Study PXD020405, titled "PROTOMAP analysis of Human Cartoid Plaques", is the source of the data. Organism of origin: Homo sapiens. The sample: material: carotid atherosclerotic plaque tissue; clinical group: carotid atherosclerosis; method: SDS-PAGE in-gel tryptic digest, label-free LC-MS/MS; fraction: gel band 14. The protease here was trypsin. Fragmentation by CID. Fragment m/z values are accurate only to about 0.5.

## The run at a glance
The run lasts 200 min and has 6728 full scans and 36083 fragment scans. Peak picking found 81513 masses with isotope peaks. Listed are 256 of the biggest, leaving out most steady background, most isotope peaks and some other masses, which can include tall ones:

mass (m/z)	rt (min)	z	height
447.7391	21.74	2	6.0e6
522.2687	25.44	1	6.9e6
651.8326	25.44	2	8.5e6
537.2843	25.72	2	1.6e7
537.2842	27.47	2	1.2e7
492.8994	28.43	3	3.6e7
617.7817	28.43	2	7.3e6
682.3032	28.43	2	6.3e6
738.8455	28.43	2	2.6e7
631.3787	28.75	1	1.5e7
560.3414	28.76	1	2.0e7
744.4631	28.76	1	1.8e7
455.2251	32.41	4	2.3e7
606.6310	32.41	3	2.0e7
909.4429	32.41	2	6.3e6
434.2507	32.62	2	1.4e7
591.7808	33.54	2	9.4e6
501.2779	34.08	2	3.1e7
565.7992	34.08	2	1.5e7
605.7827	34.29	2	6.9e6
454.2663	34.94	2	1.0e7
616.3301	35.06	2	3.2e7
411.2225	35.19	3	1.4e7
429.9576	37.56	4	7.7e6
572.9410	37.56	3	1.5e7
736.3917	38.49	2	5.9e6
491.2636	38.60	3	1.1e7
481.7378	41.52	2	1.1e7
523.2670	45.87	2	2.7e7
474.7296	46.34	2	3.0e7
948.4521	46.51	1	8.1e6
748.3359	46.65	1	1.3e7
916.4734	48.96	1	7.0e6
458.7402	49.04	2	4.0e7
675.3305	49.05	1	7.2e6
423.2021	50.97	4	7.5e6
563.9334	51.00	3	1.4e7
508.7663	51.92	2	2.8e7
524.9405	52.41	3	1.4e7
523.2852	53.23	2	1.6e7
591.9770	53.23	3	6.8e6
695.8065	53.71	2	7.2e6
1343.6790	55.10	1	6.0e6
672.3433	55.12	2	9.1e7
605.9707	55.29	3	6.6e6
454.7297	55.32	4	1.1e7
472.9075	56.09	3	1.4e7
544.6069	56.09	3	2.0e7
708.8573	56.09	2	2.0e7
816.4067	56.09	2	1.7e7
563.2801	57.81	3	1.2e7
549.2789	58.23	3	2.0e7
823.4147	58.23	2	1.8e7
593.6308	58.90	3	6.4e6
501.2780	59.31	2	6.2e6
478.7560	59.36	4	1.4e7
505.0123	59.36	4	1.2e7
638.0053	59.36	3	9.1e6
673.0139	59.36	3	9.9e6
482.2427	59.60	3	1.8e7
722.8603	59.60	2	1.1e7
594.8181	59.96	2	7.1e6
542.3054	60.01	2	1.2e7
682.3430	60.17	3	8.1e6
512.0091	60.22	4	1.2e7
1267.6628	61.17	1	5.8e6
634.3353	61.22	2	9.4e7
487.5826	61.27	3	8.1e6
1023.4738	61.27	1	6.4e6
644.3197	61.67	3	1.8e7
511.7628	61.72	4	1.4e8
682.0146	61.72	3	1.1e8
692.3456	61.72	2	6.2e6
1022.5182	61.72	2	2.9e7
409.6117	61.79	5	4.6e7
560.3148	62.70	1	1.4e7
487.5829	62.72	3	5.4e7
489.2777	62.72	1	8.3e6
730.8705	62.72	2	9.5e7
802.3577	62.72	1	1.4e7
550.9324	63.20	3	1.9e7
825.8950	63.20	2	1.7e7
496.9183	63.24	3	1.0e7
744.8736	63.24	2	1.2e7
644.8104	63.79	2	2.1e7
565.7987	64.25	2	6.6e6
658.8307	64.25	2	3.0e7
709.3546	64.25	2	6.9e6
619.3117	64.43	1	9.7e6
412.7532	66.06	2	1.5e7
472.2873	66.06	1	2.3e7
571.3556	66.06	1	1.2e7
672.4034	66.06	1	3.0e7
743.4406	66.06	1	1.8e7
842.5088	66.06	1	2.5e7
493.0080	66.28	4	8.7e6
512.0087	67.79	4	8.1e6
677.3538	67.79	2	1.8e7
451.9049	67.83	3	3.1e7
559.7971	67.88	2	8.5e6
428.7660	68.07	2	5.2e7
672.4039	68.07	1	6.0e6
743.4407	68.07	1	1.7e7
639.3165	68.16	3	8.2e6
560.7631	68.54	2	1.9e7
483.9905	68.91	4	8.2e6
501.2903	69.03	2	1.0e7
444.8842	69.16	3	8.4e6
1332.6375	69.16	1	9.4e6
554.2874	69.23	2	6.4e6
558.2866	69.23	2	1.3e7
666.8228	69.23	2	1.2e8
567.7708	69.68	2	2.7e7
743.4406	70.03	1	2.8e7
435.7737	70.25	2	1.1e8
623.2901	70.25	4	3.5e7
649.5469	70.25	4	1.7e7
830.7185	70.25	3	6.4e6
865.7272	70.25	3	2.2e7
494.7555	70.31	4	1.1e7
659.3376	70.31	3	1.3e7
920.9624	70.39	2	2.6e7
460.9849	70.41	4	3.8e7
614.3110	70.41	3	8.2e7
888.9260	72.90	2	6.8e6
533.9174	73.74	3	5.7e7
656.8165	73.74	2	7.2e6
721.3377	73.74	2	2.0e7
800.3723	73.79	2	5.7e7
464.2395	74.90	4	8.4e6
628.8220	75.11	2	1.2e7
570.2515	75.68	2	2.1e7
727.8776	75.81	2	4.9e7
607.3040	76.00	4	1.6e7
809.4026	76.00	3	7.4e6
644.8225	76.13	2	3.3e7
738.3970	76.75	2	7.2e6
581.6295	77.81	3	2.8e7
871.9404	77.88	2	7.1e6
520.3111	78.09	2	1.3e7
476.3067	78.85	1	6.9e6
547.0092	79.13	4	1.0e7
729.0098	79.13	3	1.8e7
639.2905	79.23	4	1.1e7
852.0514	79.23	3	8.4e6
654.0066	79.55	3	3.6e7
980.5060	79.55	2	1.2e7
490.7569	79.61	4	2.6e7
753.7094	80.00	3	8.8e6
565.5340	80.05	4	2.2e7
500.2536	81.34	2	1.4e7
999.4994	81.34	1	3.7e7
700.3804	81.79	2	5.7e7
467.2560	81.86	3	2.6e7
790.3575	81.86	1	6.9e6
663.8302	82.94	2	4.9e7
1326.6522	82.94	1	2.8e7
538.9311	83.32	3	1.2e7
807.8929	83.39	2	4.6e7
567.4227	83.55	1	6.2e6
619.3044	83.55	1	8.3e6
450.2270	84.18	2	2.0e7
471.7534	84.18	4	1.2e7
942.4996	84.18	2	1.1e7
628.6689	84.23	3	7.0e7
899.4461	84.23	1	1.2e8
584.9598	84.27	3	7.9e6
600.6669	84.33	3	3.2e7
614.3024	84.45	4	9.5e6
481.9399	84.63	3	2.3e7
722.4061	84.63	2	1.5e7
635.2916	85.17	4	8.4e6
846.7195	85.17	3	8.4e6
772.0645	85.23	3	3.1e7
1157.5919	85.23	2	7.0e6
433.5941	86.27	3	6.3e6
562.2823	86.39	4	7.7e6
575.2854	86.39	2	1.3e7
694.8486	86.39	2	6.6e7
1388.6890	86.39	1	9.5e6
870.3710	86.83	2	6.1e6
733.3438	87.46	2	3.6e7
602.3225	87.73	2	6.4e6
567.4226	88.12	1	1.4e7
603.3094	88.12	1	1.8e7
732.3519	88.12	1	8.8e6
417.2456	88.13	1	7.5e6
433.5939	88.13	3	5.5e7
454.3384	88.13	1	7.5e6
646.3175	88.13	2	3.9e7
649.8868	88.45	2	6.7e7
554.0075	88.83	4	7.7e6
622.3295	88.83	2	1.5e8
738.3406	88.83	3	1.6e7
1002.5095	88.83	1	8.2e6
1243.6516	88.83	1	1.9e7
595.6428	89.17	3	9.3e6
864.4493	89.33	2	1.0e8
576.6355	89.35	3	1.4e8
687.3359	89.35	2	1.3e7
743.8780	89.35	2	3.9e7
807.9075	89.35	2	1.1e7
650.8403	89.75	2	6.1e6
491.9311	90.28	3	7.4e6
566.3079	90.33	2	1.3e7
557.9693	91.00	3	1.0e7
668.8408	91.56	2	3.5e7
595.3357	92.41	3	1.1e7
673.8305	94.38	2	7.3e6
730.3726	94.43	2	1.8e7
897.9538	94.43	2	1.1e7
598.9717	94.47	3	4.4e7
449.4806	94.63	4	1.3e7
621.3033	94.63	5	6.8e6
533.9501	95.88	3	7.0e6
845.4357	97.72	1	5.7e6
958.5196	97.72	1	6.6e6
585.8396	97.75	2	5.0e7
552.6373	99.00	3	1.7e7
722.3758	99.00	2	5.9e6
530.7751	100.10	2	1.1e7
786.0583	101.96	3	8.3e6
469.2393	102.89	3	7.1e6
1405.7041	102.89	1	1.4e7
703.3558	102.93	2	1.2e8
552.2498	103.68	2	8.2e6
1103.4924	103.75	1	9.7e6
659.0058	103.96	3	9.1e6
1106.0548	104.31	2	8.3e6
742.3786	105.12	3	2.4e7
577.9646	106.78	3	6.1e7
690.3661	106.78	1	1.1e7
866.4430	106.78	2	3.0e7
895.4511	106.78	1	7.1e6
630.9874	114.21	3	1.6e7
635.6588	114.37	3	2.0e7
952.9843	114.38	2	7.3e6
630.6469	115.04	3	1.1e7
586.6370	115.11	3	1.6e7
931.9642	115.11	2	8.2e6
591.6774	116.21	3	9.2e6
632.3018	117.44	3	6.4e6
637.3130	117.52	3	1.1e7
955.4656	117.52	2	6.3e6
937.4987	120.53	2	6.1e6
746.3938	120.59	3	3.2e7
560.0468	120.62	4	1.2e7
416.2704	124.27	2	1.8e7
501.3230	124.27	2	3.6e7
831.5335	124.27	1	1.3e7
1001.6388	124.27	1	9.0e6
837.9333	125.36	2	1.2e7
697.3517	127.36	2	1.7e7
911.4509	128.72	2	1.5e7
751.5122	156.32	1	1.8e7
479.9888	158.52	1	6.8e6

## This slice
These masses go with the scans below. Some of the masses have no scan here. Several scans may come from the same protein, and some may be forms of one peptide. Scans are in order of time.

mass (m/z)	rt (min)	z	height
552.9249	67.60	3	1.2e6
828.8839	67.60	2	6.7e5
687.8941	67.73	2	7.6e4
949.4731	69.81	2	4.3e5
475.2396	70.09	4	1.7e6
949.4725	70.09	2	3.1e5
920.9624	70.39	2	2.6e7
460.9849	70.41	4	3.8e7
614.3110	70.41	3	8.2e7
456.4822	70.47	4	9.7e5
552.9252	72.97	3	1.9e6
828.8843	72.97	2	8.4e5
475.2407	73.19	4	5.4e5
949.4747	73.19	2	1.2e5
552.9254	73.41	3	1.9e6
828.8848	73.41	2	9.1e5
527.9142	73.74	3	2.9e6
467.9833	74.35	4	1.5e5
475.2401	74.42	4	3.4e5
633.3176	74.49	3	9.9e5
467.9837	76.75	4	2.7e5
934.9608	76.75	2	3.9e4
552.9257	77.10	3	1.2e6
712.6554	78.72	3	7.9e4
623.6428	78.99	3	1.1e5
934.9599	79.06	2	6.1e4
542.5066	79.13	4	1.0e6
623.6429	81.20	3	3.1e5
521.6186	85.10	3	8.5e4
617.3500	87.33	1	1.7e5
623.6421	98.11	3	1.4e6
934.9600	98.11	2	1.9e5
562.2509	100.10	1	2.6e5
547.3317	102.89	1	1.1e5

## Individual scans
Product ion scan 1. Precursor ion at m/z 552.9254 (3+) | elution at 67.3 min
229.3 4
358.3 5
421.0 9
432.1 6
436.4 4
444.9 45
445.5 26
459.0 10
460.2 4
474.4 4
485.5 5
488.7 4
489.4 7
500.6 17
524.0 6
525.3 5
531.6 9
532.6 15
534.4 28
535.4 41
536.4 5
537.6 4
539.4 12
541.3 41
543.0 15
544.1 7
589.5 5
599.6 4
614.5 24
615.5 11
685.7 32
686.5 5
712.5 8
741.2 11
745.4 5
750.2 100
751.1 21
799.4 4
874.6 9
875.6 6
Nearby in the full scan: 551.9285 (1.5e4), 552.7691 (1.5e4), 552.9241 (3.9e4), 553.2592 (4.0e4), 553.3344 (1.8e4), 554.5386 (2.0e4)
Peptide call: GTED(cam)EVEKYSESVK (confidence 70%) or GTE(cam)DEVEKYSESVK (confidence 10%) or GTEDE(cam)VEKYSESVK (confidence 5%)
These differ only in where the modification sits.
From: Tropomyosin beta chain (TPM2, P07951)
Marked peaks, taking the likeliest candidate:
y7++: 421.0
y8++: 485.5
y12+++: 500.6
y10++: 599.6
y11++: 685.7
y6+: 712.5
y12++: 750.2

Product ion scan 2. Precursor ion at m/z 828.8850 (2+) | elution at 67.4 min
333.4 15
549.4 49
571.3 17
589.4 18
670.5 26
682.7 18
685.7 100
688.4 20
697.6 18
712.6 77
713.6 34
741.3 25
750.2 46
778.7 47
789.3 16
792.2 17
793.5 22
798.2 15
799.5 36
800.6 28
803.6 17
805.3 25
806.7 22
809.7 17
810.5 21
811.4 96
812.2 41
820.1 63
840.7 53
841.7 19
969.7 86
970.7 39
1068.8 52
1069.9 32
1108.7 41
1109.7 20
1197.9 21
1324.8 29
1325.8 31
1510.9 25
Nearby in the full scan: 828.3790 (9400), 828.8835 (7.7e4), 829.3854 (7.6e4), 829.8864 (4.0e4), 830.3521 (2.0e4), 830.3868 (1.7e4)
Peptide call: GTED(cam)EVEKYSESVK (confidence 55%) or GTEDE(cam)VEKYSESVK (confidence 10%) or GTE(cam)DEVEKYSESVK (confidence 5%)
These differ only in where the modification sits.
From: Tropomyosin beta chain (TPM2, P07951), if the peptide is right
Marked peaks, taking the likeliest candidate:
y3+: 333.4
y5+: 549.4
b5-H2O+: 571.3
b5+: 589.4
b6-H2O+: 670.5
y11++: 685.7
b6+: 688.4
b12-H2O++: 697.6
y6+: 712.6
y6+ isotope: 713.6
y12++: 750.2
b7-H2O+: 799.5
precursor-H2O++: 820.1
y7+: 840.7
y7+ isotope: 841.7
y8+: 969.7
y8+ isotope: 970.7
y9+: 1068.8
y9+ isotope: 1069.9
b9+: 1108.7
b9+ isotope: 1109.7
y10+: 1197.9
b11+: 1324.8
b13+: 1510.9

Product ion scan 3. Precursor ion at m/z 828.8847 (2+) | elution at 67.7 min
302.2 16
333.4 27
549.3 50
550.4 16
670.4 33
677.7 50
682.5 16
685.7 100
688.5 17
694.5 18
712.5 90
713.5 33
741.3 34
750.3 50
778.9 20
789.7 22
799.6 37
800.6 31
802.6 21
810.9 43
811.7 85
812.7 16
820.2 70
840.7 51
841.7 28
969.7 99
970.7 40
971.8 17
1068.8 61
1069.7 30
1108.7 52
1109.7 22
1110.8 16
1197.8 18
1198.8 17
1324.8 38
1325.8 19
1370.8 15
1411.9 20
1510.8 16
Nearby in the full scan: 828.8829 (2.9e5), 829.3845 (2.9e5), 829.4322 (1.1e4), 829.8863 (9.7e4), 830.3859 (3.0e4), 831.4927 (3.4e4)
Peptide call: GTED(cam)EVEKYSESVK (confidence 60%) or GTEDE(cam)VEKYSESVK (confidence 10%) or GTE(cam)DEVEKYSESVK (confidence 5%)
These differ only in where the modification sits.
From: Tropomyosin beta chain (TPM2, P07951), if the peptide is right
Marked peaks, taking the likeliest candidate:
y3+: 333.4
y5+: 549.3
y5+ isotope: 550.4
b6-H2O+: 670.4
y11++: 685.7
b6+: 688.5
y6-H2O+: 694.5
y6+: 712.5
y6+ isotope: 713.5
y12++: 750.3
precursor-H2O++: 820.2
y7+: 840.7
y7+ isotope: 841.7
y8+: 969.7
y8+ isotope: 970.7
y9+: 1068.8
y9+ isotope: 1069.7
b9+: 1108.7
b9+ isotope: 1109.7
y10+: 1197.8
b11+: 1324.8
b11+ isotope: 1325.8
b12+: 1411.9
b13+: 1510.8

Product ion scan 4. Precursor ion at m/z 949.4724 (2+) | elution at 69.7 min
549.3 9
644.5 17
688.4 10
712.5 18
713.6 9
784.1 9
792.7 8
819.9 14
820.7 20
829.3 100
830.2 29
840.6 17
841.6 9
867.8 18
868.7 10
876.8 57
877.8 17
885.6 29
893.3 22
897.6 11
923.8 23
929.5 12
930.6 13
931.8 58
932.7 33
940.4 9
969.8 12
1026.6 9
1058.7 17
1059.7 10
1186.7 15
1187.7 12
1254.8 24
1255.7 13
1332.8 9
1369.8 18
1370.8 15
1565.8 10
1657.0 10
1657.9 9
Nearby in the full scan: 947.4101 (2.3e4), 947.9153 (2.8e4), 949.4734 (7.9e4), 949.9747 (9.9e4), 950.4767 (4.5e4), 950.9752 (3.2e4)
Peptide call: LKGTEDE(cam)VEKYSESVK (confidence 80%) or LKGTEDEVE(cam)KYSESVK (confidence 5%)
These differ only in where the modification sits.
From: Tropomyosin beta chain (TPM2, P07951)
Marked peaks, taking the likeliest candidate:
y5+: 549.3
b6+: 644.5
y6+: 712.5
y6+ isotope: 713.6
y14++: 829.3
y7+: 840.6
y7+ isotope: 841.6
b15++: 876.8
y15++: 893.3
b8+: 929.5
precursor-H2O++: 940.4
y8+: 969.8
b9+: 1058.7
b9+ isotope: 1059.7
b10+: 1186.7
b10+ isotope: 1187.7
y10+: 1254.8
y10+ isotope: 1255.7
b11-NH3+: 1332.8
y11+: 1369.8
y11+ isotope: 1370.8
b13+: 1565.8
y14+: 1657.0
y14+ isotope: 1657.9

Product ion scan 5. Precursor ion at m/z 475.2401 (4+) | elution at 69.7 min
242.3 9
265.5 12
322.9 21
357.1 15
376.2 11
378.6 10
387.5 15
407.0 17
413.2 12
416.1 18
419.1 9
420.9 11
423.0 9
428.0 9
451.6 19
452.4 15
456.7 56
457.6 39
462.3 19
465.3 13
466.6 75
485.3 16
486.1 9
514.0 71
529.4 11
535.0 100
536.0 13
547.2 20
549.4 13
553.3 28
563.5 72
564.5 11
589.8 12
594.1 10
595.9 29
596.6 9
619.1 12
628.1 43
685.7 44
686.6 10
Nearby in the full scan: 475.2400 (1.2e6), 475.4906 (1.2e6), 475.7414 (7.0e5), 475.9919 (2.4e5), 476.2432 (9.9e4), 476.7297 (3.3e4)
Peptide call: LKGTEDE(cam)VEKYSESVK (confidence 45%) or LKGTED(cam)EVEKYSESVK (confidence 15%) or LKGTEDEVE(cam)KYSESVK (confidence 10%)
These differ only in where the modification sits.
From: Tropomyosin beta chain (TPM2, P07951), if the peptide is right
Marked peaks, taking the likeliest candidate:
b2+: 242.3
b6++: 322.9
y7++: 420.9
y4+: 462.3
b8++: 465.3
y8++: 485.3
b5+: 529.4
y9++: 535.0
y5+: 549.4
b10++: 594.1
y10++: 628.1
y11++: 685.7

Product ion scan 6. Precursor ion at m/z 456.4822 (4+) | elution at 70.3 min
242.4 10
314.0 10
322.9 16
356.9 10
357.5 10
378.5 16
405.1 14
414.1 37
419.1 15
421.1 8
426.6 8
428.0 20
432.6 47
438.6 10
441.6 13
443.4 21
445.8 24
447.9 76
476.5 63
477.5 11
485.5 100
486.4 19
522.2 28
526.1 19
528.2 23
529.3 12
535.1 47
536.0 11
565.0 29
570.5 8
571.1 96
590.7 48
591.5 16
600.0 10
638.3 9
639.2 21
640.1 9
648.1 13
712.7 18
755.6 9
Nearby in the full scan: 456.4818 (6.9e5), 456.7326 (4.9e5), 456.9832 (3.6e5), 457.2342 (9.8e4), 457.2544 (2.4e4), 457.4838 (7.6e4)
Peptide call: LKGTEDE(-h2o)VEKYSESVK (confidence 40%) or LKGTED(-h2o)EVEKYSESVK (confidence 20%) or LKGTEDEVE(-h2o)KYSESVK (confidence 5%) or LKGTEDEVEKYSE(-h2o)SVK (confidence 5%)
These differ only in where the modification sits.
From: Tropomyosin beta chain (TPM2, P07951), if the peptide is right
Marked peaks, taking the likeliest candidate:
b2+: 242.4
b6++: 322.9
y6++ or y9+++: 356.9
b8++: 428.0
y11+++: 432.6
y8++: 485.5
y9++: 535.1
y10++: 590.7
y11++: 648.1

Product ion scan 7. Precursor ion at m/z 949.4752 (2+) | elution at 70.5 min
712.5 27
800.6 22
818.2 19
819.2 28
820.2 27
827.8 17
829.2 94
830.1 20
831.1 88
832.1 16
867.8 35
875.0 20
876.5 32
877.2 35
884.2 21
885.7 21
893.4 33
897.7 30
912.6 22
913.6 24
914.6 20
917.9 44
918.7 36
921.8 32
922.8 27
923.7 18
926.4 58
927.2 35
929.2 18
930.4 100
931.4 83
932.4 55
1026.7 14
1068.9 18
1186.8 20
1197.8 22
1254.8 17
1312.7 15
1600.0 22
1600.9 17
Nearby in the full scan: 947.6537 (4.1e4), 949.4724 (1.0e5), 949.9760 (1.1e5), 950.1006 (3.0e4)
Peptide call: unknown

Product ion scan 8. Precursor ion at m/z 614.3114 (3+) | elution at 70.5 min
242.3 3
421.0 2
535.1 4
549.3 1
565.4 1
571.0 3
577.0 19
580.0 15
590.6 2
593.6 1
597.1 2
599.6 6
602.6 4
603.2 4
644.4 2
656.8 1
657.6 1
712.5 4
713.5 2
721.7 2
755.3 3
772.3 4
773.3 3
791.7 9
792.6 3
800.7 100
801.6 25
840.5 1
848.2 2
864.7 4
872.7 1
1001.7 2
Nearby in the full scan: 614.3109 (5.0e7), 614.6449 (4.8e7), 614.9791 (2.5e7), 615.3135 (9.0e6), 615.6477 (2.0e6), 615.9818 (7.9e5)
Peptide call: LKGTEDEVEKYSESVK (confidence 99%)
From: Tropomyosin beta chain (TPM2, P07951)
Marked peaks:
b2+: 242.3
y9++: 535.1
y15+++: 577.0
y10++: 599.6
b6+: 644.4
y6+: 712.5
y6+ isotope: 713.5
y12++: 721.7
y13++: 772.3
y14-H2O++ or y14-NH3++: 791.7
y14++: 800.7
b15++: 848.2
y15++: 864.7
b9+: 1001.7

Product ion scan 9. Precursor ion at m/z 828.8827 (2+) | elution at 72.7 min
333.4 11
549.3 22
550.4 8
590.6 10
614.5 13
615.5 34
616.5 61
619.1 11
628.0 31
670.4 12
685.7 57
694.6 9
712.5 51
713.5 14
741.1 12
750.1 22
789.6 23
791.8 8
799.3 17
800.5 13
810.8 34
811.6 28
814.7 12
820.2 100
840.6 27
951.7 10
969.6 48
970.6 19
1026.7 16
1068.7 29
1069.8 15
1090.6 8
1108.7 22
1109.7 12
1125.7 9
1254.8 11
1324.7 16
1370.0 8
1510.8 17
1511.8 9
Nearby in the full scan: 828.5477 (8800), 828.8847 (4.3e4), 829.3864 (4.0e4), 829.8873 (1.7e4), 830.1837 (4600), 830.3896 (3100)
Peptide call: GTEDE(cam)VEKYSESVK (confidence 65%)
From: Tropomyosin beta chain (TPM2, P07951), if the peptide is right
Marked peaks:
y3+: 333.4
y5+: 549.3
y5+ isotope: 550.4
y10-H2O++: 619.1
y10++: 628.0
b6-H2O+: 670.4
y11++: 685.7
y6+: 712.5
y6+ isotope: 713.5
y12-H2O++: 741.1
y12++: 750.1
precursor-H2O++: 820.2
y7+: 840.6
y8+: 969.6
y8+ isotope: 970.6
y9+: 1068.7
y9+ isotope: 1069.8
b9-H2O+: 1090.6
b9+: 1108.7
b9+ isotope: 1109.7
y10+: 1254.8
b11+: 1324.7
y11+: 1370.0
b13+: 1510.8
b13+ isotope: 1511.8

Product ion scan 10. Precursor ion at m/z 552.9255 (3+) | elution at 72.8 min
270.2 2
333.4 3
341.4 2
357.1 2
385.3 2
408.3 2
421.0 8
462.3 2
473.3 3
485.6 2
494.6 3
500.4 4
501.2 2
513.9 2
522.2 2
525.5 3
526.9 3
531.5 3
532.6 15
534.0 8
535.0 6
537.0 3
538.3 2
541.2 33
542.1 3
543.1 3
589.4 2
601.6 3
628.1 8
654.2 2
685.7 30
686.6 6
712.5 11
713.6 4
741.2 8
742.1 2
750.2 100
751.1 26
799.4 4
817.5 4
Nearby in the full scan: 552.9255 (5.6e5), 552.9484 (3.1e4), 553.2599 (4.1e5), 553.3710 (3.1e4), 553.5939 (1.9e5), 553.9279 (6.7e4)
Peptide call: GTEDE(cam)VEKYSESVK (confidence 50%) or GTED(cam)EVEKYSESVK (confidence 10%) or GTEDEVE(cam)KYSESVK (confidence 10%)
These differ only in where the modification sits.
From: Tropomyosin beta chain (TPM2, P07951), if the peptide is right
Marked peaks, taking the likeliest candidate:
y3+: 333.4
b4-H2O+: 385.3
y7++: 421.0
y4+: 462.3
b8++: 473.3
y8++: 485.6
y5-NH3+: 532.6
y10++: 628.1
y11++: 685.7
y6+: 712.5
y6+ isotope: 713.6
y12++: 750.2
b7-H2O+: 799.4
b7+: 817.5

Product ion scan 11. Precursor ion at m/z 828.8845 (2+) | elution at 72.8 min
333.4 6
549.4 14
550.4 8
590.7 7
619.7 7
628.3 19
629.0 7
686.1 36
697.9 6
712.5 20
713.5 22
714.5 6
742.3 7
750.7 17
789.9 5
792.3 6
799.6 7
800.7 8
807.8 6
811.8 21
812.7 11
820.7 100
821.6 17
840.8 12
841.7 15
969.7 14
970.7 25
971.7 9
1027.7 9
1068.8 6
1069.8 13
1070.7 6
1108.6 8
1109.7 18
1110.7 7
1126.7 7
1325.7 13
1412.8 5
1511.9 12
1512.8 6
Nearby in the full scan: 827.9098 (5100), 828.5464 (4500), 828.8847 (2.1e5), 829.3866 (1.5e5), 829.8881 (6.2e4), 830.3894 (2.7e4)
Peptide call: GTEDE(cam)VEKYSESVK (confidence 40%) or GTED(cam)EVEKYSESVK (confidence 15%) or GTE(cam)DEVEKYSESVK (confidence 15%)
These differ only in where the modification sits.
From: Tropomyosin beta chain (TPM2, P07951), if the peptide is right
Marked peaks, taking the likeliest candidate:
y3+: 333.4
y5+: 549.4
y10++: 628.3
y6+: 712.5
b7-H2O+: 799.6
y13++: 800.7
y7+: 840.8
y8+: 969.7
y9+: 1068.8
b9+: 1108.6

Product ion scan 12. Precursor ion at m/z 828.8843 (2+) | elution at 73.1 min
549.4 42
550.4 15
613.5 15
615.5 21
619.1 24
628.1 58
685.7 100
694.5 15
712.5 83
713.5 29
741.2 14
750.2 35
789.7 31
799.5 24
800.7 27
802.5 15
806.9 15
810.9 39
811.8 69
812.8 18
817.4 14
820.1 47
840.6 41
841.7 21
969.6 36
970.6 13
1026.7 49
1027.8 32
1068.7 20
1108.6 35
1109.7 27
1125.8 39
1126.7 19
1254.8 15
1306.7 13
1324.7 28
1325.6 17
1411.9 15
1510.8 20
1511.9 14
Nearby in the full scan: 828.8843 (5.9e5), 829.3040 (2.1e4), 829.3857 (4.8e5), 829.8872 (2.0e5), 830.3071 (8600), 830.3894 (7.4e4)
Peptide call: GTEDEVE(cam)KYSESVK (confidence 60%) or GTEDE(cam)VEKYSESVK (confidence 15%)
These differ only in where the modification sits.
From: Tropomyosin beta chain (TPM2, P07951), if the peptide is right
Marked peaks, taking the likeliest candidate:
y5+: 549.4
y5+ isotope: 550.4
b6-H2O+: 613.5
y10-H2O++: 619.1
y10++: 628.1
y11++: 685.7
y6-H2O+: 694.5
y6+: 712.5
y6+ isotope: 713.5
y12++: 750.2
b7-H2O+: 799.5
y13++: 800.7
b7+: 817.4
precursor-H2O++: 820.1
y7+: 840.6
y7+ isotope: 841.7
y8+: 1026.7
y8+ isotope: 1027.8
b9+: 1108.6
b9+ isotope: 1109.7
y9+: 1125.8
y9+ isotope: 1126.7
y10+: 1254.8
b11-H2O+: 1306.7
b11+: 1324.7
b11+ isotope: 1325.6
b12+: 1411.9
b13+: 1510.8
b13+ isotope: 1511.9

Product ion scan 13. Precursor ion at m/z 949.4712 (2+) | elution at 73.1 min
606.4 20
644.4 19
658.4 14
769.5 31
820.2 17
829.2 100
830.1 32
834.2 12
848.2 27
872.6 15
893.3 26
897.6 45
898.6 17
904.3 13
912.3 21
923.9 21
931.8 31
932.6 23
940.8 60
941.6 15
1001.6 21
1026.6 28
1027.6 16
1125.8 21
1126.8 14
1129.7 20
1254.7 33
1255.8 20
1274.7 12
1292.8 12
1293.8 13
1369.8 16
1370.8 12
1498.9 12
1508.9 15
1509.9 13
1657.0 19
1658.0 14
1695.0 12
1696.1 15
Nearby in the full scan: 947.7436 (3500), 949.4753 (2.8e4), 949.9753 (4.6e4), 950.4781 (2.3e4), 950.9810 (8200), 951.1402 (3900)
Peptide call: unassigned

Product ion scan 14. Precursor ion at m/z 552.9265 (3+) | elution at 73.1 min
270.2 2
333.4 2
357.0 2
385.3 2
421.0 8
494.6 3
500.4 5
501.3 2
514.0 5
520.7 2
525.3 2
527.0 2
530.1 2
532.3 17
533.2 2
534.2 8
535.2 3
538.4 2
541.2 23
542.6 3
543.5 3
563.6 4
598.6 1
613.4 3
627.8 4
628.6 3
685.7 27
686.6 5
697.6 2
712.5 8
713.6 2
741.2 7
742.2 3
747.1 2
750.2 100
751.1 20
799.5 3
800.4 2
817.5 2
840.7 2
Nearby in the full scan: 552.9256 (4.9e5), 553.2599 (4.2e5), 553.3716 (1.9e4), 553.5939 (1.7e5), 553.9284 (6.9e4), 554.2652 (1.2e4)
Peptide call: GTEDEVE(cam)KYSESVK (confidence 65%)
From: Tropomyosin beta chain (TPM2, P07951), if the peptide is right
Marked peaks:
b3-H2O+: 270.2
y3+: 333.4
y7++: 421.0
y8++: 514.0
b5+: 532.3
b5+ isotope: 533.2
y9++: 563.6
b6-H2O+: 613.4
y11++: 685.7
y6+: 712.5
y6+ isotope: 713.6
y12++: 750.2
b7-H2O+: 799.5
b7-H2O+ isotope: 800.4
b7+: 817.5

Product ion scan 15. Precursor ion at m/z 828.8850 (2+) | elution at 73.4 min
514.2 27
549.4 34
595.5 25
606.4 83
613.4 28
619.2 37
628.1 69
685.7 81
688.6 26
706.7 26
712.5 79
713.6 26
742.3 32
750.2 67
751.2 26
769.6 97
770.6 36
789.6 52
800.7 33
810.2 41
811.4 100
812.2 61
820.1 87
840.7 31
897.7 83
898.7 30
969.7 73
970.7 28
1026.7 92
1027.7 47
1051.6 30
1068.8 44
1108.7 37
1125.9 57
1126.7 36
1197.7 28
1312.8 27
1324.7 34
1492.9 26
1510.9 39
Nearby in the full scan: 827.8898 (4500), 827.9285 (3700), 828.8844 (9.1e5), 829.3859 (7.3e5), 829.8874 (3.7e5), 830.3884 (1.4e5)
Peptide call: GTEDEVEKYSE(cam)SVK (confidence 45%) or GTED(cam)EVEKYSESVK (confidence 10%) or GTE(cam)DEVEKYSESVK (confidence 10%)
These differ only in where the modification sits.
From: Tropomyosin beta chain (TPM2, P07951), if the peptide is right
Marked peaks, taking the likeliest candidate:
y8++: 514.2
y5+: 606.4
b6-H2O+: 613.4
y10++: 628.1
y11++: 685.7
b12++: 706.7
y12++: 750.2
y6+: 769.6
y6+ isotope: 770.6
y13++: 800.7
precursor-H2O++: 820.1
y7+: 897.7
y7+ isotope: 898.7
y8+: 1026.7
y8+ isotope: 1027.7
b9+: 1051.6
y9+: 1125.9
y9+ isotope: 1126.7
b11+: 1324.7
b13-H2O+: 1492.9
b13+: 1510.9

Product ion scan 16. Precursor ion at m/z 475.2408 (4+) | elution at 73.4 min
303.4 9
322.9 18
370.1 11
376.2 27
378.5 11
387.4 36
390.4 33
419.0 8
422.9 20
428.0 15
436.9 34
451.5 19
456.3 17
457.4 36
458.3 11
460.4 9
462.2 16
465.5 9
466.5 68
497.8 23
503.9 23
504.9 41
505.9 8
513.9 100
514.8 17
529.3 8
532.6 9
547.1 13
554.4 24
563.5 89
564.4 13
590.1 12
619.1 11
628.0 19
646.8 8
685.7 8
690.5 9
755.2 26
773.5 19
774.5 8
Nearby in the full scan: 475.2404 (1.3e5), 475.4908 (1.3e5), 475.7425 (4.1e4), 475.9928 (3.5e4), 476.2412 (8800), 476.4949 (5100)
Peptide call: none found

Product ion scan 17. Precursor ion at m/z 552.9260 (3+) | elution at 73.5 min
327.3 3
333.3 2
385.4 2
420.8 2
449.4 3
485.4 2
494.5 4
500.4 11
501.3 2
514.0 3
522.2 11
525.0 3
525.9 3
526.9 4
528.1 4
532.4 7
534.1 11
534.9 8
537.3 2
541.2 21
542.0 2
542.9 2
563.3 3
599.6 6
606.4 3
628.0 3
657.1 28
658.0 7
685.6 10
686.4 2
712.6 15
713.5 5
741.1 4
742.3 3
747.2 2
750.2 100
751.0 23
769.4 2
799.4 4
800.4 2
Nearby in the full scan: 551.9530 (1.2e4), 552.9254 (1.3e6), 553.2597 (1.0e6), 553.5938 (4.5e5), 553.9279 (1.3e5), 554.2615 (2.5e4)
Peptide call: not identified

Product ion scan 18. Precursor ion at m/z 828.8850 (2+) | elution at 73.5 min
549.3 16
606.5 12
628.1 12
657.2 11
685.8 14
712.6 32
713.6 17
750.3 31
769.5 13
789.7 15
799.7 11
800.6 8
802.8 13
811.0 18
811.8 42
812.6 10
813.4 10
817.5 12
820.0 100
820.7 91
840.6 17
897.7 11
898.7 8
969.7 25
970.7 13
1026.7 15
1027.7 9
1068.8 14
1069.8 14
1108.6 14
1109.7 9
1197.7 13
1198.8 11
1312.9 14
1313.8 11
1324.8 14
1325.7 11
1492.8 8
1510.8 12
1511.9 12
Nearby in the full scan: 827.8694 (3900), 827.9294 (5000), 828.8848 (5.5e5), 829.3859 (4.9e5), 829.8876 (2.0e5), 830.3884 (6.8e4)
Peptide call: GTE(cam)DEVEKYSESVK (confidence 50%) or GTED(cam)EVEKYSESVK (confidence 15%) or GTEDE(cam)VEKYSESVK (confidence 5%)
These differ only in where the modification sits.
From: Tropomyosin beta chain (TPM2, P07951), if the peptide is right
Marked peaks, taking the likeliest candidate:
y5+: 549.3
y11++: 657.2
y6+: 712.6
y6+ isotope: 713.6
y12++: 750.3
b7+: 817.5
precursor-H2O++: 820.0
y7+: 840.6
y8+: 969.7
y8+ isotope: 970.7
y9+: 1068.8
b9+: 1108.6
b9+ isotope: 1109.7
y10+: 1197.7
y10+ isotope: 1198.8
y11+: 1312.9
y11+ isotope: 1313.8
b11+: 1324.8
b11+ isotope: 1325.7
b13-H2O+: 1492.8
b13+: 1510.8
b13+ isotope: 1511.9

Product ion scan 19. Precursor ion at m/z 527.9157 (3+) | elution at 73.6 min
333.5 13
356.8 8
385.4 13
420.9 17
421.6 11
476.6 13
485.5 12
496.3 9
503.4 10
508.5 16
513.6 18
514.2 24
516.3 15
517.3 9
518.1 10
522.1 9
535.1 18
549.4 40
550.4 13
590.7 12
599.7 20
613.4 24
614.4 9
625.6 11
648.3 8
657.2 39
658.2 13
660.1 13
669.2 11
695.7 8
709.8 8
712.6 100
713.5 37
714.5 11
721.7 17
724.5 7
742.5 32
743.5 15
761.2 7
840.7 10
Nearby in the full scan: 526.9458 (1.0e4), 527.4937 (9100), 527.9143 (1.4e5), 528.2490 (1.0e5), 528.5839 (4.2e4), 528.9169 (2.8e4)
Against scan 8, this peptide measures about 259.19 Da lighter. The peaks in common include scan 8's y6+, y9++, y10++ and y12++. Shifted by that mass: that scan's b6+ to 385.4 (b4+ here), b9+ to 742.5 (b7+ here).
Peptide call: GT(-h2o)EDEVEKYSESVK (confidence 70%) or GTE(-h2o)DEVEKYSESVK (confidence 10%) or GTED(-h2o)EVEKYSESVK (confidence 5%)
These differ only in where the modification sits.
From: Tropomyosin beta chain (TPM2, P07951)
Marked peaks, taking the likeliest candidate:
y3+: 333.5
y6++: 356.8
b4+: 385.4
y7++: 420.9
y8++: 485.5
b5-H2O+: 496.3
b9-H2O++: 508.5
b5+: 514.2
precursor-H2O+++: 522.1
y9++: 535.1
y5+: 549.4
y5+ isotope: 550.4
y10++: 599.7
b6+: 613.4
b6+ isotope: 614.4
b11++: 625.6
y11++: 657.2
b12-H2O++: 660.1
b12++: 669.2
y6+: 712.6
y6+ isotope: 713.5
y12++: 721.7
b7-H2O+: 724.5
b7+: 742.5
b7+ isotope: 743.5
y7+: 840.7

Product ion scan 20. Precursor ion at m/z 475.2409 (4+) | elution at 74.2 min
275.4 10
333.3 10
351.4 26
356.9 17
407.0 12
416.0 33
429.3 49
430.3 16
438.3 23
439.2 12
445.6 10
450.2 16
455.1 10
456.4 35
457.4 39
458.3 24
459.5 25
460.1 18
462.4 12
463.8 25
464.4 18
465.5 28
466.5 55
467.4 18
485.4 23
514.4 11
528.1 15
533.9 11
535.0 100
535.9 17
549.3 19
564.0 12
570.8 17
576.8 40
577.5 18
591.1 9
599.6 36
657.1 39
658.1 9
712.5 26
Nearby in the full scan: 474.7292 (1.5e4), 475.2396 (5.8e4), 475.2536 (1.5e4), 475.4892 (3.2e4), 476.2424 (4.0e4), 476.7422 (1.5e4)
Against scan 8, this peptide measures about 57.02 Da heavier. Recurring here: scan 8's y6+, y9++, y10++ and y15+++.
Peptide call: (cam)-LKGTEDEVEKYSESVK (confidence 55%) or LKGTE(cam)DEVEKYSESVK (confidence 10%) or LK(cam)GTEDEVEKYSESVK (confidence 10%) or LKGTED(cam)EVEKYSESVK (confidence 5%)
These differ only in where the modification sits.
From: Tropomyosin beta chain (TPM2, P07951)
Marked peaks, taking the likeliest candidate:
y5++: 275.4
y3+: 333.3
b7++: 416.0
b8-H2O++: 456.4
b4+: 457.4
y4+: 462.4
b8++: 465.5
y8++: 485.4
y9++: 535.0
y5+: 549.3
y15+++: 576.8
y10++: 599.6
y11++: 657.1
y6+: 712.5

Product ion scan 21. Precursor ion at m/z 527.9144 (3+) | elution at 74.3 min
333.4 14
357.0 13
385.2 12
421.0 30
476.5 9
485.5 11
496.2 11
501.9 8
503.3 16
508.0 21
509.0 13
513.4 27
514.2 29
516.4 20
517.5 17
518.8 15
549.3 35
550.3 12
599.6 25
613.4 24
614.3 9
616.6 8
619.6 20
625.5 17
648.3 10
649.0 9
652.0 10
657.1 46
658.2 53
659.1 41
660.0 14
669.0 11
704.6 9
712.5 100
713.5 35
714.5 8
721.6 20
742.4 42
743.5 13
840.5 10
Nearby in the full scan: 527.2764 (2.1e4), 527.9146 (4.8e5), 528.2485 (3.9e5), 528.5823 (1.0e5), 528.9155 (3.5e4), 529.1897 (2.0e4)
Against scan 8, the neutral mass is about 259.19 Da lighter. The peaks in common include scan 8's y6+, y10++ and y12++. Shifted by that mass: scan 8's b6+ to 385.2 (b4+ here), b9+ to 742.4 (b7+ here).
Peptide call: GT(-h2o)EDEVEKYSESVK (confidence 80%) or GTE(-h2o)DEVEKYSESVK (confidence 10%)
These differ only in where the modification sits.
From: Tropomyosin beta chain (TPM2, P07951)
Marked peaks, taking the likeliest candidate:
y3+: 333.4
b4+: 385.2
y7++: 421.0
y8++: 485.5
b5+: 514.2
y5+: 549.3
y5+ isotope: 550.3
y10++: 599.6
b6+: 613.4
b6+ isotope: 614.3
b11++: 625.5
y11++: 657.1
b12++: 669.0
y6+: 712.5
y6+ isotope: 713.5
y12++: 721.6
b7+: 742.4
b7+ isotope: 743.5
y7+: 840.5

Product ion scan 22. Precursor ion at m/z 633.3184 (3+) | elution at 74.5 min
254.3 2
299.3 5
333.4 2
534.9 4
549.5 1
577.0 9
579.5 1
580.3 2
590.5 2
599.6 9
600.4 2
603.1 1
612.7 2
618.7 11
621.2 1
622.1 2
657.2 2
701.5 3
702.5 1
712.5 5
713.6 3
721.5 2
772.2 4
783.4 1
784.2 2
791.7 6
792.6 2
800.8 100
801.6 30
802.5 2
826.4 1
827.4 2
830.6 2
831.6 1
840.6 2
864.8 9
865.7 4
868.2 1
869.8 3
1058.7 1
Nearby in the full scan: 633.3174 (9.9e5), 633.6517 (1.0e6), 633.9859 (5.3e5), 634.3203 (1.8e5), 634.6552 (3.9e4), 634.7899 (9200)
Relative to scan 8, the neutral mass is about 57.02 Da heavier. The peaks in common include that scan's y6+, y9++, y10++, y13++, y14++, y15++ and y15+++. Moved by the same mass: that scan's b2+ to 299.3, b6+ to 701.5, b9+ to 1058.7.
Peptide call: (cam)-LKGTEDEVEKYSESVK (confidence 75%) or LK(cam)GTEDEVEKYSESVK (confidence 10%)
These differ only in where the modification sits.
From: Tropomyosin beta chain (TPM2, P07951)
Marked peaks, taking the likeliest candidate:
b2+: 299.3
y9++: 534.9
y15+++: 577.0
y10-H2O++: 590.5
y10++: 599.6
b6+: 701.5
b6+ isotope: 702.5
y6+: 712.5
y6+ isotope: 713.6
y13++: 772.2
y14-H2O++: 791.7
y14++: 800.8
y7+: 840.6
y15++: 864.8
b9+: 1058.7

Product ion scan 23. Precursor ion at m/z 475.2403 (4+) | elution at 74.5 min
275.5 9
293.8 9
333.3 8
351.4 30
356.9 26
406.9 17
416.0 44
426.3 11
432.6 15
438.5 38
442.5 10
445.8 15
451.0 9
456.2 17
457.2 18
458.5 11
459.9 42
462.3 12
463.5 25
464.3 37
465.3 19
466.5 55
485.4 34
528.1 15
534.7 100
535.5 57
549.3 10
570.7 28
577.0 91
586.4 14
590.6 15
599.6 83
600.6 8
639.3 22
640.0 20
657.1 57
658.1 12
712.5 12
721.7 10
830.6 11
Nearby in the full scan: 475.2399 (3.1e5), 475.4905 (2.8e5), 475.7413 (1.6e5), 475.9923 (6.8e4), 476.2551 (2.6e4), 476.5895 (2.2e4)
Against scan 8, this peptide measures about 57.02 Da heavier. Recurring here: that scan's y9++, y10++, y12++ and y15+++.
Peptide call: (cam)-LKGTEDEVEKYSESVK (confidence 55%) or LKGTE(cam)DEVEKYSESVK (confidence 15%) or LK(cam)GTEDEVEKYSESVK (confidence 10%)
These differ only in where the modification sits.
From: Tropomyosin beta chain (TPM2, P07951)
Marked peaks, taking the likeliest candidate:
b5++: 293.8
y3+: 333.3
b6++: 351.4
y6++ or y9+++: 356.9
b7++: 416.0
y11+++: 438.5
b4+: 457.2
y4+: 462.3
y8++: 485.4
y9++: 534.7
y5+: 549.3
y15+++: 577.0
b5+: 586.4
y10++: 599.6
y11++: 657.1
y6+ or y12-H2O++: 712.5
y12++: 721.7
b7+: 830.6

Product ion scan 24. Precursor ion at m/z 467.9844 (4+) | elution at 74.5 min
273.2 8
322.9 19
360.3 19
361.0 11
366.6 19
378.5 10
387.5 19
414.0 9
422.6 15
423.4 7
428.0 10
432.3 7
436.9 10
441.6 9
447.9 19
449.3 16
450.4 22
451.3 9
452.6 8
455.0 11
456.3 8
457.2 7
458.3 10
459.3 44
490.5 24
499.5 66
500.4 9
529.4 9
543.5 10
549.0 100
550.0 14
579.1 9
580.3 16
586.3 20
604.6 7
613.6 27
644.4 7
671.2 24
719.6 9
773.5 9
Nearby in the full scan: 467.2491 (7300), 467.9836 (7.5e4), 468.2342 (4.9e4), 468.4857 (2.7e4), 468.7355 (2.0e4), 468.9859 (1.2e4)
Against scan 8, this peptide measures about 28.00 Da heavier. Shared peaks include that scan's b6+. Moved by the same mass, divided by the ion's charge: that scan's y9++ to 549.0, y10++ to 613.6, y15+++ to 586.3.
Peptide call: LKGTEDEVEKYSES(fo)VK (confidence 65%) or LKGTEDEVEK(fo)YSESVK (confidence 10%) or LKGTEDEVEKYS(fo)ESVK (confidence 10%)
These differ only in where the modification sits.
From: Tropomyosin beta chain (TPM2, P07951)
Marked peaks, taking the likeliest candidate:
b6++: 322.9
y9+++: 366.6
b7++: 387.5
b8++: 436.9
y11+++: 447.9
y4+ or y8-H2O++: 490.5
y8++: 499.5
b5+: 529.4
y9++: 549.0
y15+++: 586.3
y10-H2O++: 604.6
y10++: 613.6
b6+: 644.4
y11++: 671.2
b7+: 773.5

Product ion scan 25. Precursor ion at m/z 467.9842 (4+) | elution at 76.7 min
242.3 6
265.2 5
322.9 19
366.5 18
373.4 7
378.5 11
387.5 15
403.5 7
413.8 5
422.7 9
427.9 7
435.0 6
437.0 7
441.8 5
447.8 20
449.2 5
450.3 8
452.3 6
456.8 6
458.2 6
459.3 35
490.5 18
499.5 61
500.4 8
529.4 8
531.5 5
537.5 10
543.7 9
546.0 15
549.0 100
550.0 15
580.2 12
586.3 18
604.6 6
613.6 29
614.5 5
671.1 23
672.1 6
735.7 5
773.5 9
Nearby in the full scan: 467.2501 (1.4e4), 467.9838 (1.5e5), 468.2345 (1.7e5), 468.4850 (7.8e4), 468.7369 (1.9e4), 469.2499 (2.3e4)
Peptide call: LKGTEDEVEKYSES(fo)VK (confidence 50%) or LKGTEDEVEKYS(fo)ESVK (confidence 20%) or LKGTEDEVEK(fo)YSESVK (confidence 15%)
These differ only in where the modification sits.
From: Tropomyosin beta chain (TPM2, P07951)
Marked peaks, taking the likeliest candidate:
b2+: 242.3
b6++: 322.9
y9+++: 366.5
b7++: 387.5
y7++: 435.0
b8++: 437.0
y11+++: 447.8
y4+ or y8-H2O++: 490.5
y8++: 499.5
b5+: 529.4
y14+++: 543.7
y9++: 549.0
y15+++: 586.3
y10++: 613.6
y11++: 671.1
y12++: 735.7
b7+: 773.5

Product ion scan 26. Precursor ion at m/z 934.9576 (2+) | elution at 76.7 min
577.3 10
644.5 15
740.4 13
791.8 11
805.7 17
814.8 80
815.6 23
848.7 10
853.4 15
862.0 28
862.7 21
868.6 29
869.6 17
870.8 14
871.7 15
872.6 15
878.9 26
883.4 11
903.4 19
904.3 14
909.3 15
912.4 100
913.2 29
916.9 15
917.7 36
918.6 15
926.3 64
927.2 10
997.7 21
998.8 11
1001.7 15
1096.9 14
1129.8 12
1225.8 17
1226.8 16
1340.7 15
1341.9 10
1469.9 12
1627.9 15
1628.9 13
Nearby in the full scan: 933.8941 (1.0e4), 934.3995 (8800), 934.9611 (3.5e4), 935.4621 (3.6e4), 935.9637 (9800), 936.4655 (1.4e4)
Peptide call: LKGTEDEVEKYS(fo)ESVK (confidence 45%) or LKGTEDEVEKYSES(fo)VK (confidence 45%)
These differ only in where the modification sits.
From: Tropomyosin beta chain (TPM2, P07951)
Marked peaks, taking the likeliest candidate:
y5+: 577.3
b6+: 644.5
y6+: 740.4
y14-H2O++: 805.7
y14++: 814.8
y7+: 868.6
y7+ isotope: 869.6
b8+: 872.6
y15++: 878.9
precursor-H2O++: 926.3
y8+: 997.7
y8+ isotope: 998.8
b9+: 1001.7
b10+: 1129.8
y10+: 1225.8
y10+ isotope: 1226.8
y11+: 1340.7
y11+ isotope: 1341.9
y12+: 1469.9
y14+: 1627.9
y14+ isotope: 1628.9

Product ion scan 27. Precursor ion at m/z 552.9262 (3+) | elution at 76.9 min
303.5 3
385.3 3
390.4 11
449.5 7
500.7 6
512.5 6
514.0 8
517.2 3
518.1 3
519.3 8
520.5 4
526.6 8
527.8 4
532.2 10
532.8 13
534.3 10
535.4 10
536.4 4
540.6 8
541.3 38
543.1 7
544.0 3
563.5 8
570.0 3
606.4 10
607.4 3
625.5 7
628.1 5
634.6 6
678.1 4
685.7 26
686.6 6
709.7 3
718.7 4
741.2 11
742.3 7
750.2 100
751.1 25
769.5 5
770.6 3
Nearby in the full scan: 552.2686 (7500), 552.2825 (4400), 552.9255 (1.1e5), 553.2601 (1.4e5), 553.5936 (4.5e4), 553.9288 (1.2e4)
Peptide call: no peptide assigned

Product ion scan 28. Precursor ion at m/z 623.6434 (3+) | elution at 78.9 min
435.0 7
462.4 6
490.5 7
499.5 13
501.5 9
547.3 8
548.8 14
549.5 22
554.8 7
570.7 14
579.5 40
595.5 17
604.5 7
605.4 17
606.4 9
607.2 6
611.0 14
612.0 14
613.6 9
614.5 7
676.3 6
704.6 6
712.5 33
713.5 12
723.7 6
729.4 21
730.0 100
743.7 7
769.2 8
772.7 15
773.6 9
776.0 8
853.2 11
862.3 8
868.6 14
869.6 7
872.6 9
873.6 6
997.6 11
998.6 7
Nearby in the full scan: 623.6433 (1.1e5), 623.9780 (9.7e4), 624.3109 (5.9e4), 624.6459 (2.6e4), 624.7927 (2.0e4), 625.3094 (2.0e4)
Against scan 8, this peptide measures about 28.00 Da heavier. Recurring here: that scan's y6+. Moved by the same mass, divided by the ion's charge: scan 8's b15++ to 862.3, y9++ to 548.8, y10++ to 613.6.
Peptide call: LKGTEDEVEK(fo)YSESVK (confidence 90%)
From: Tropomyosin beta chain (TPM2, P07951)
Marked peaks:
y4+: 462.4
y8++: 499.5
b9++: 501.5
y9++: 548.8
y5+: 549.5
b10++: 579.5
y10-H2O++: 604.5
y10++: 613.6
b12++: 704.6
y6+: 712.5
y6+ isotope: 713.5
b13++: 769.2
b15-H2O++: 853.2
b15++: 862.3
y7+: 868.6
b8+: 872.6
b8+ isotope: 873.6
y8+: 997.6
y8+ isotope: 998.6

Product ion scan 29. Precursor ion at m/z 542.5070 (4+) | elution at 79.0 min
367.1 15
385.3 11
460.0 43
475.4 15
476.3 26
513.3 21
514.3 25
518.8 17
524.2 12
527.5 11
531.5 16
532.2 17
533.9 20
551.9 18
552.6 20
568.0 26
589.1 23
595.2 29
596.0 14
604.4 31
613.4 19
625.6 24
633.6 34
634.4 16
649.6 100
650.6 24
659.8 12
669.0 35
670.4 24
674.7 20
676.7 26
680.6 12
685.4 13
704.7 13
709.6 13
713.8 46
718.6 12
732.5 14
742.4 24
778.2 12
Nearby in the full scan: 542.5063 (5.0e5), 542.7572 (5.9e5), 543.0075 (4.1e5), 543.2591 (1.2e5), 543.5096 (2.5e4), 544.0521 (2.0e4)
Peptide call: GT(-h2o)EDEVEKYSESVKEAQEK (confidence 35%) or GTED(-h2o)EVEKYSESVKEAQEK (confidence 20%) or GTE(-h2o)DEVEKYSESVKEAQEK (confidence 15%) or GTEDE(-h2o)VEKYSESVKEAQEK (confidence 10%)
These differ only in where the modification sits.
From: Tropomyosin beta chain (TPM2, P07951), if the peptide is right
Marked peaks, taking the likeliest candidate:
b4+: 385.3
y8++: 460.0
y4+: 475.4
b5+: 514.3
y10++: 568.0
y5+: 604.4
b6+: 613.4
b11++: 625.6
y16+++: 633.6
y11++: 649.6
b12++: 669.0
y12++: 713.8
b13++: 718.6
y6+: 732.5
b7+: 742.4
y13++: 778.2

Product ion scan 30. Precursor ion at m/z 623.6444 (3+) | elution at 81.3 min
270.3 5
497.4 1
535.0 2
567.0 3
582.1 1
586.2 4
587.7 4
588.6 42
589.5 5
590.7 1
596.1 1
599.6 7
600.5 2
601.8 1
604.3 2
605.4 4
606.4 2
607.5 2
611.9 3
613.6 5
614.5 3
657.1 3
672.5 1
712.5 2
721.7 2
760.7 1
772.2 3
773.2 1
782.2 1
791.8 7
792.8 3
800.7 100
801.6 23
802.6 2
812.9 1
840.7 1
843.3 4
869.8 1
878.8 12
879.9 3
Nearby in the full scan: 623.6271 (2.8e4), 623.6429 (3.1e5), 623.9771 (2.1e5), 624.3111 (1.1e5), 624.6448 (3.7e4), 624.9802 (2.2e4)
Against scan 8, this peptide measures about 28.00 Da heavier. The peaks in common include that scan's y6+, y10++, y13++ and y14++. Shifted by that mass: that scan's b2+ to 270.3.
Peptide call: (fo)-LKGTEDEVEKYSESVK (confidence 70%) or LK(fo)GTEDEVEKYSESVK (confidence 15%)
These differ only in where the modification sits.
From: Tropomyosin beta chain (TPM2, P07951)
Marked peaks, taking the likeliest candidate:
b2+: 270.3
y10++: 599.6
y11++: 657.1
y6+: 712.5
y13++: 772.2
y14++: 800.7

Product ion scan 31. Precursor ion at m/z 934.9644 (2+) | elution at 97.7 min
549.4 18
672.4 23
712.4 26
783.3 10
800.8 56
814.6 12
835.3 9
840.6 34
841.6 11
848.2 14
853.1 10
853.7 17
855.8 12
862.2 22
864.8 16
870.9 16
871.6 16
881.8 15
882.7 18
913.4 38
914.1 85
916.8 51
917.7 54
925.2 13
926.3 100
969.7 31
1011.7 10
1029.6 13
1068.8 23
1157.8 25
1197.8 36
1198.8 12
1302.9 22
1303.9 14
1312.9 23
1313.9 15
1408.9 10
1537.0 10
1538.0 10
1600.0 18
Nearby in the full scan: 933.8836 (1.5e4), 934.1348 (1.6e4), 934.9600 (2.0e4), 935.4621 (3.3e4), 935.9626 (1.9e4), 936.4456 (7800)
The same neutral mass as scan 28, in a different charge state, but 19 min later. A modification may sit on another residue here, which would move the fragments between the two sites. Recurring here: scan 28's b15++, y5+ and y6+.
Peptide call: (fo)-LKGTEDEVEKYSESVK (confidence 85%)
From: Tropomyosin beta chain (TPM2, P07951)
Marked peaks:
y5+: 549.4
b6+: 672.4
y6+: 712.4
y14++: 800.8
y7+: 840.6
y7+ isotope: 841.6
y15-H2O++: 855.8
b15++: 862.2
y15++: 864.8
b8-H2O+: 882.7
precursor-H2O++: 926.3
y8+: 969.7
b9-H2O+: 1011.7
b9+: 1029.6
y9+: 1068.8
b10+: 1157.8
y10+: 1197.8
y10+ isotope: 1198.8
b11-H2O+: 1302.9
b11-H2O+ isotope: 1303.9
y11+: 1312.9
y11+ isotope: 1313.9
b13+: 1537.0
b13+ isotope: 1538.0
y14+: 1600.0

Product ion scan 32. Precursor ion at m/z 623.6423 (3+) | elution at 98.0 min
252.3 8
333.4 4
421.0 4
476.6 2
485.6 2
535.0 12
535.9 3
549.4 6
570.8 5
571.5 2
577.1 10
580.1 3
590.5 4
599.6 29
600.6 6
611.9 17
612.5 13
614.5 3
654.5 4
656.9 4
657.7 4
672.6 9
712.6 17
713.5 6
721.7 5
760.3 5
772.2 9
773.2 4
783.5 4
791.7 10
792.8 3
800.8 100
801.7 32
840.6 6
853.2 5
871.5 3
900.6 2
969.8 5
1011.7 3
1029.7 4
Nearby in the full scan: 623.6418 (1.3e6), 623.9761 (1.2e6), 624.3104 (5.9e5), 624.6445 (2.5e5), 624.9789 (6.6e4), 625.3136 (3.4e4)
The same neutral mass as scan 31, in a different charge state and at about the same time. Shared peaks include that scan's b6+, b9+, y5+, y6+, y7+, y8+ and y14++.
Peptide call: (fo)-LKGTEDEVEKYSESVK (confidence 85%)
From: Tropomyosin beta chain (TPM2, P07951)
Marked peaks:
b2-H2O+: 252.3
y3+: 333.4
y7++: 421.0
y8++: 485.6
y9++: 535.0
y5+: 549.4
y15+++: 577.1
y10++: 599.6
b6-H2O+: 654.5
b6+: 672.6
y6+: 712.6
y6+ isotope: 713.5
y12++: 721.7
y13++: 772.2
b7-H2O+: 783.5
y14-H2O++: 791.7
y14++: 800.8
y7+: 840.6
b8+: 900.6
y8+: 969.8
b9-H2O+: 1011.7
b9+: 1029.7

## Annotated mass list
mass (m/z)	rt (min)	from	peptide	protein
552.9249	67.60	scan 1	GTED(cam)EVEKYSESVK (site uncertain)	TPM2
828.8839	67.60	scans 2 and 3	GTED(cam)EVEKYSESVK (uncertain)	TPM2, if the peptide is right
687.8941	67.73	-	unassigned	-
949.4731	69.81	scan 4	LKGTEDE(cam)VEKYSESVK (site uncertain)	TPM2
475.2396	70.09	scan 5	LKGTEDE(cam)VEKYSESVK (only a guess)	TPM2, if the peptide is right
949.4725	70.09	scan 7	unassigned	-
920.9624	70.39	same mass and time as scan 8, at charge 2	LKGTEDEVEKYSESVK	TPM2
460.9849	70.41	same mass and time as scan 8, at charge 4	LKGTEDEVEKYSESVK	TPM2
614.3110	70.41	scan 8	LKGTEDEVEKYSESVK	TPM2
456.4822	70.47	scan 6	LKGTEDE(-h2o)VEKYSESVK (only a guess)	TPM2, if the peptide is right
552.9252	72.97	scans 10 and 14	GTEDEVE(cam)KYSESVK (uncertain)	TPM2, if the peptide is right
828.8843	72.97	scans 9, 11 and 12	GTEDE(cam)VEKYSESVK (uncertain)	TPM2, if the peptide is right
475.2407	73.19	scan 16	unassigned	-
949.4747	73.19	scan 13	unassigned	-
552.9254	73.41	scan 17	unassigned	-
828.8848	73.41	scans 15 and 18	GTE(cam)DEVEKYSESVK (only a guess)	TPM2, if the peptide is right
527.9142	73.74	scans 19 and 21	GT(-h2o)EDEVEKYSESVK (site uncertain)	TPM2
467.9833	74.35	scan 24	LKGTEDEVEKYSES(fo)VK (site uncertain)	TPM2
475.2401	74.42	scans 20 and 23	(cam)-LKGTEDEVEKYSESVK (site uncertain)	TPM2
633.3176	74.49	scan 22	(cam)-LKGTEDEVEKYSESVK (site uncertain)	TPM2
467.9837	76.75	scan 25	LKGTEDEVEKYSES(fo)VK (site uncertain)	TPM2
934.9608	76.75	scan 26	LKGTEDEVEKYS(fo)ESVK (site uncertain)	TPM2
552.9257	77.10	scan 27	unassigned	-
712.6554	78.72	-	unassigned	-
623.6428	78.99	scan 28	LKGTEDEVEK(fo)YSESVK	TPM2
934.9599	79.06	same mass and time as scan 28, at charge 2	LKGTEDEVEK(fo)YSESVK	TPM2
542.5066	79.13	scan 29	GT(-h2o)EDEVEKYSESVKEAQEK (only a guess)	TPM2, if the peptide is right
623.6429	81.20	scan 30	(fo)-LKGTEDEVEKYSESVK (site uncertain)	TPM2
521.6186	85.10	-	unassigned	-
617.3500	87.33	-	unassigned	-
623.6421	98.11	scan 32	(fo)-LKGTEDEVEKYSESVK	TPM2
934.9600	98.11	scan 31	(fo)-LKGTEDEVEKYSESVK	TPM2
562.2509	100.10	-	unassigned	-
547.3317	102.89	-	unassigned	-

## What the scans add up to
- Scans 1, 4, 8, 19, 20, 21, 22, 23, 24, 25, 26, 28, 30, 31 and 32: 2 peptides of Tropomyosin beta chain (TPM2, P07951). These scans cover residues 50-65 of its 284 residues. Scans 2, 3, 5, 6, 9, 10, 11, 12, 14, 15, 18 and 29 may belong here too.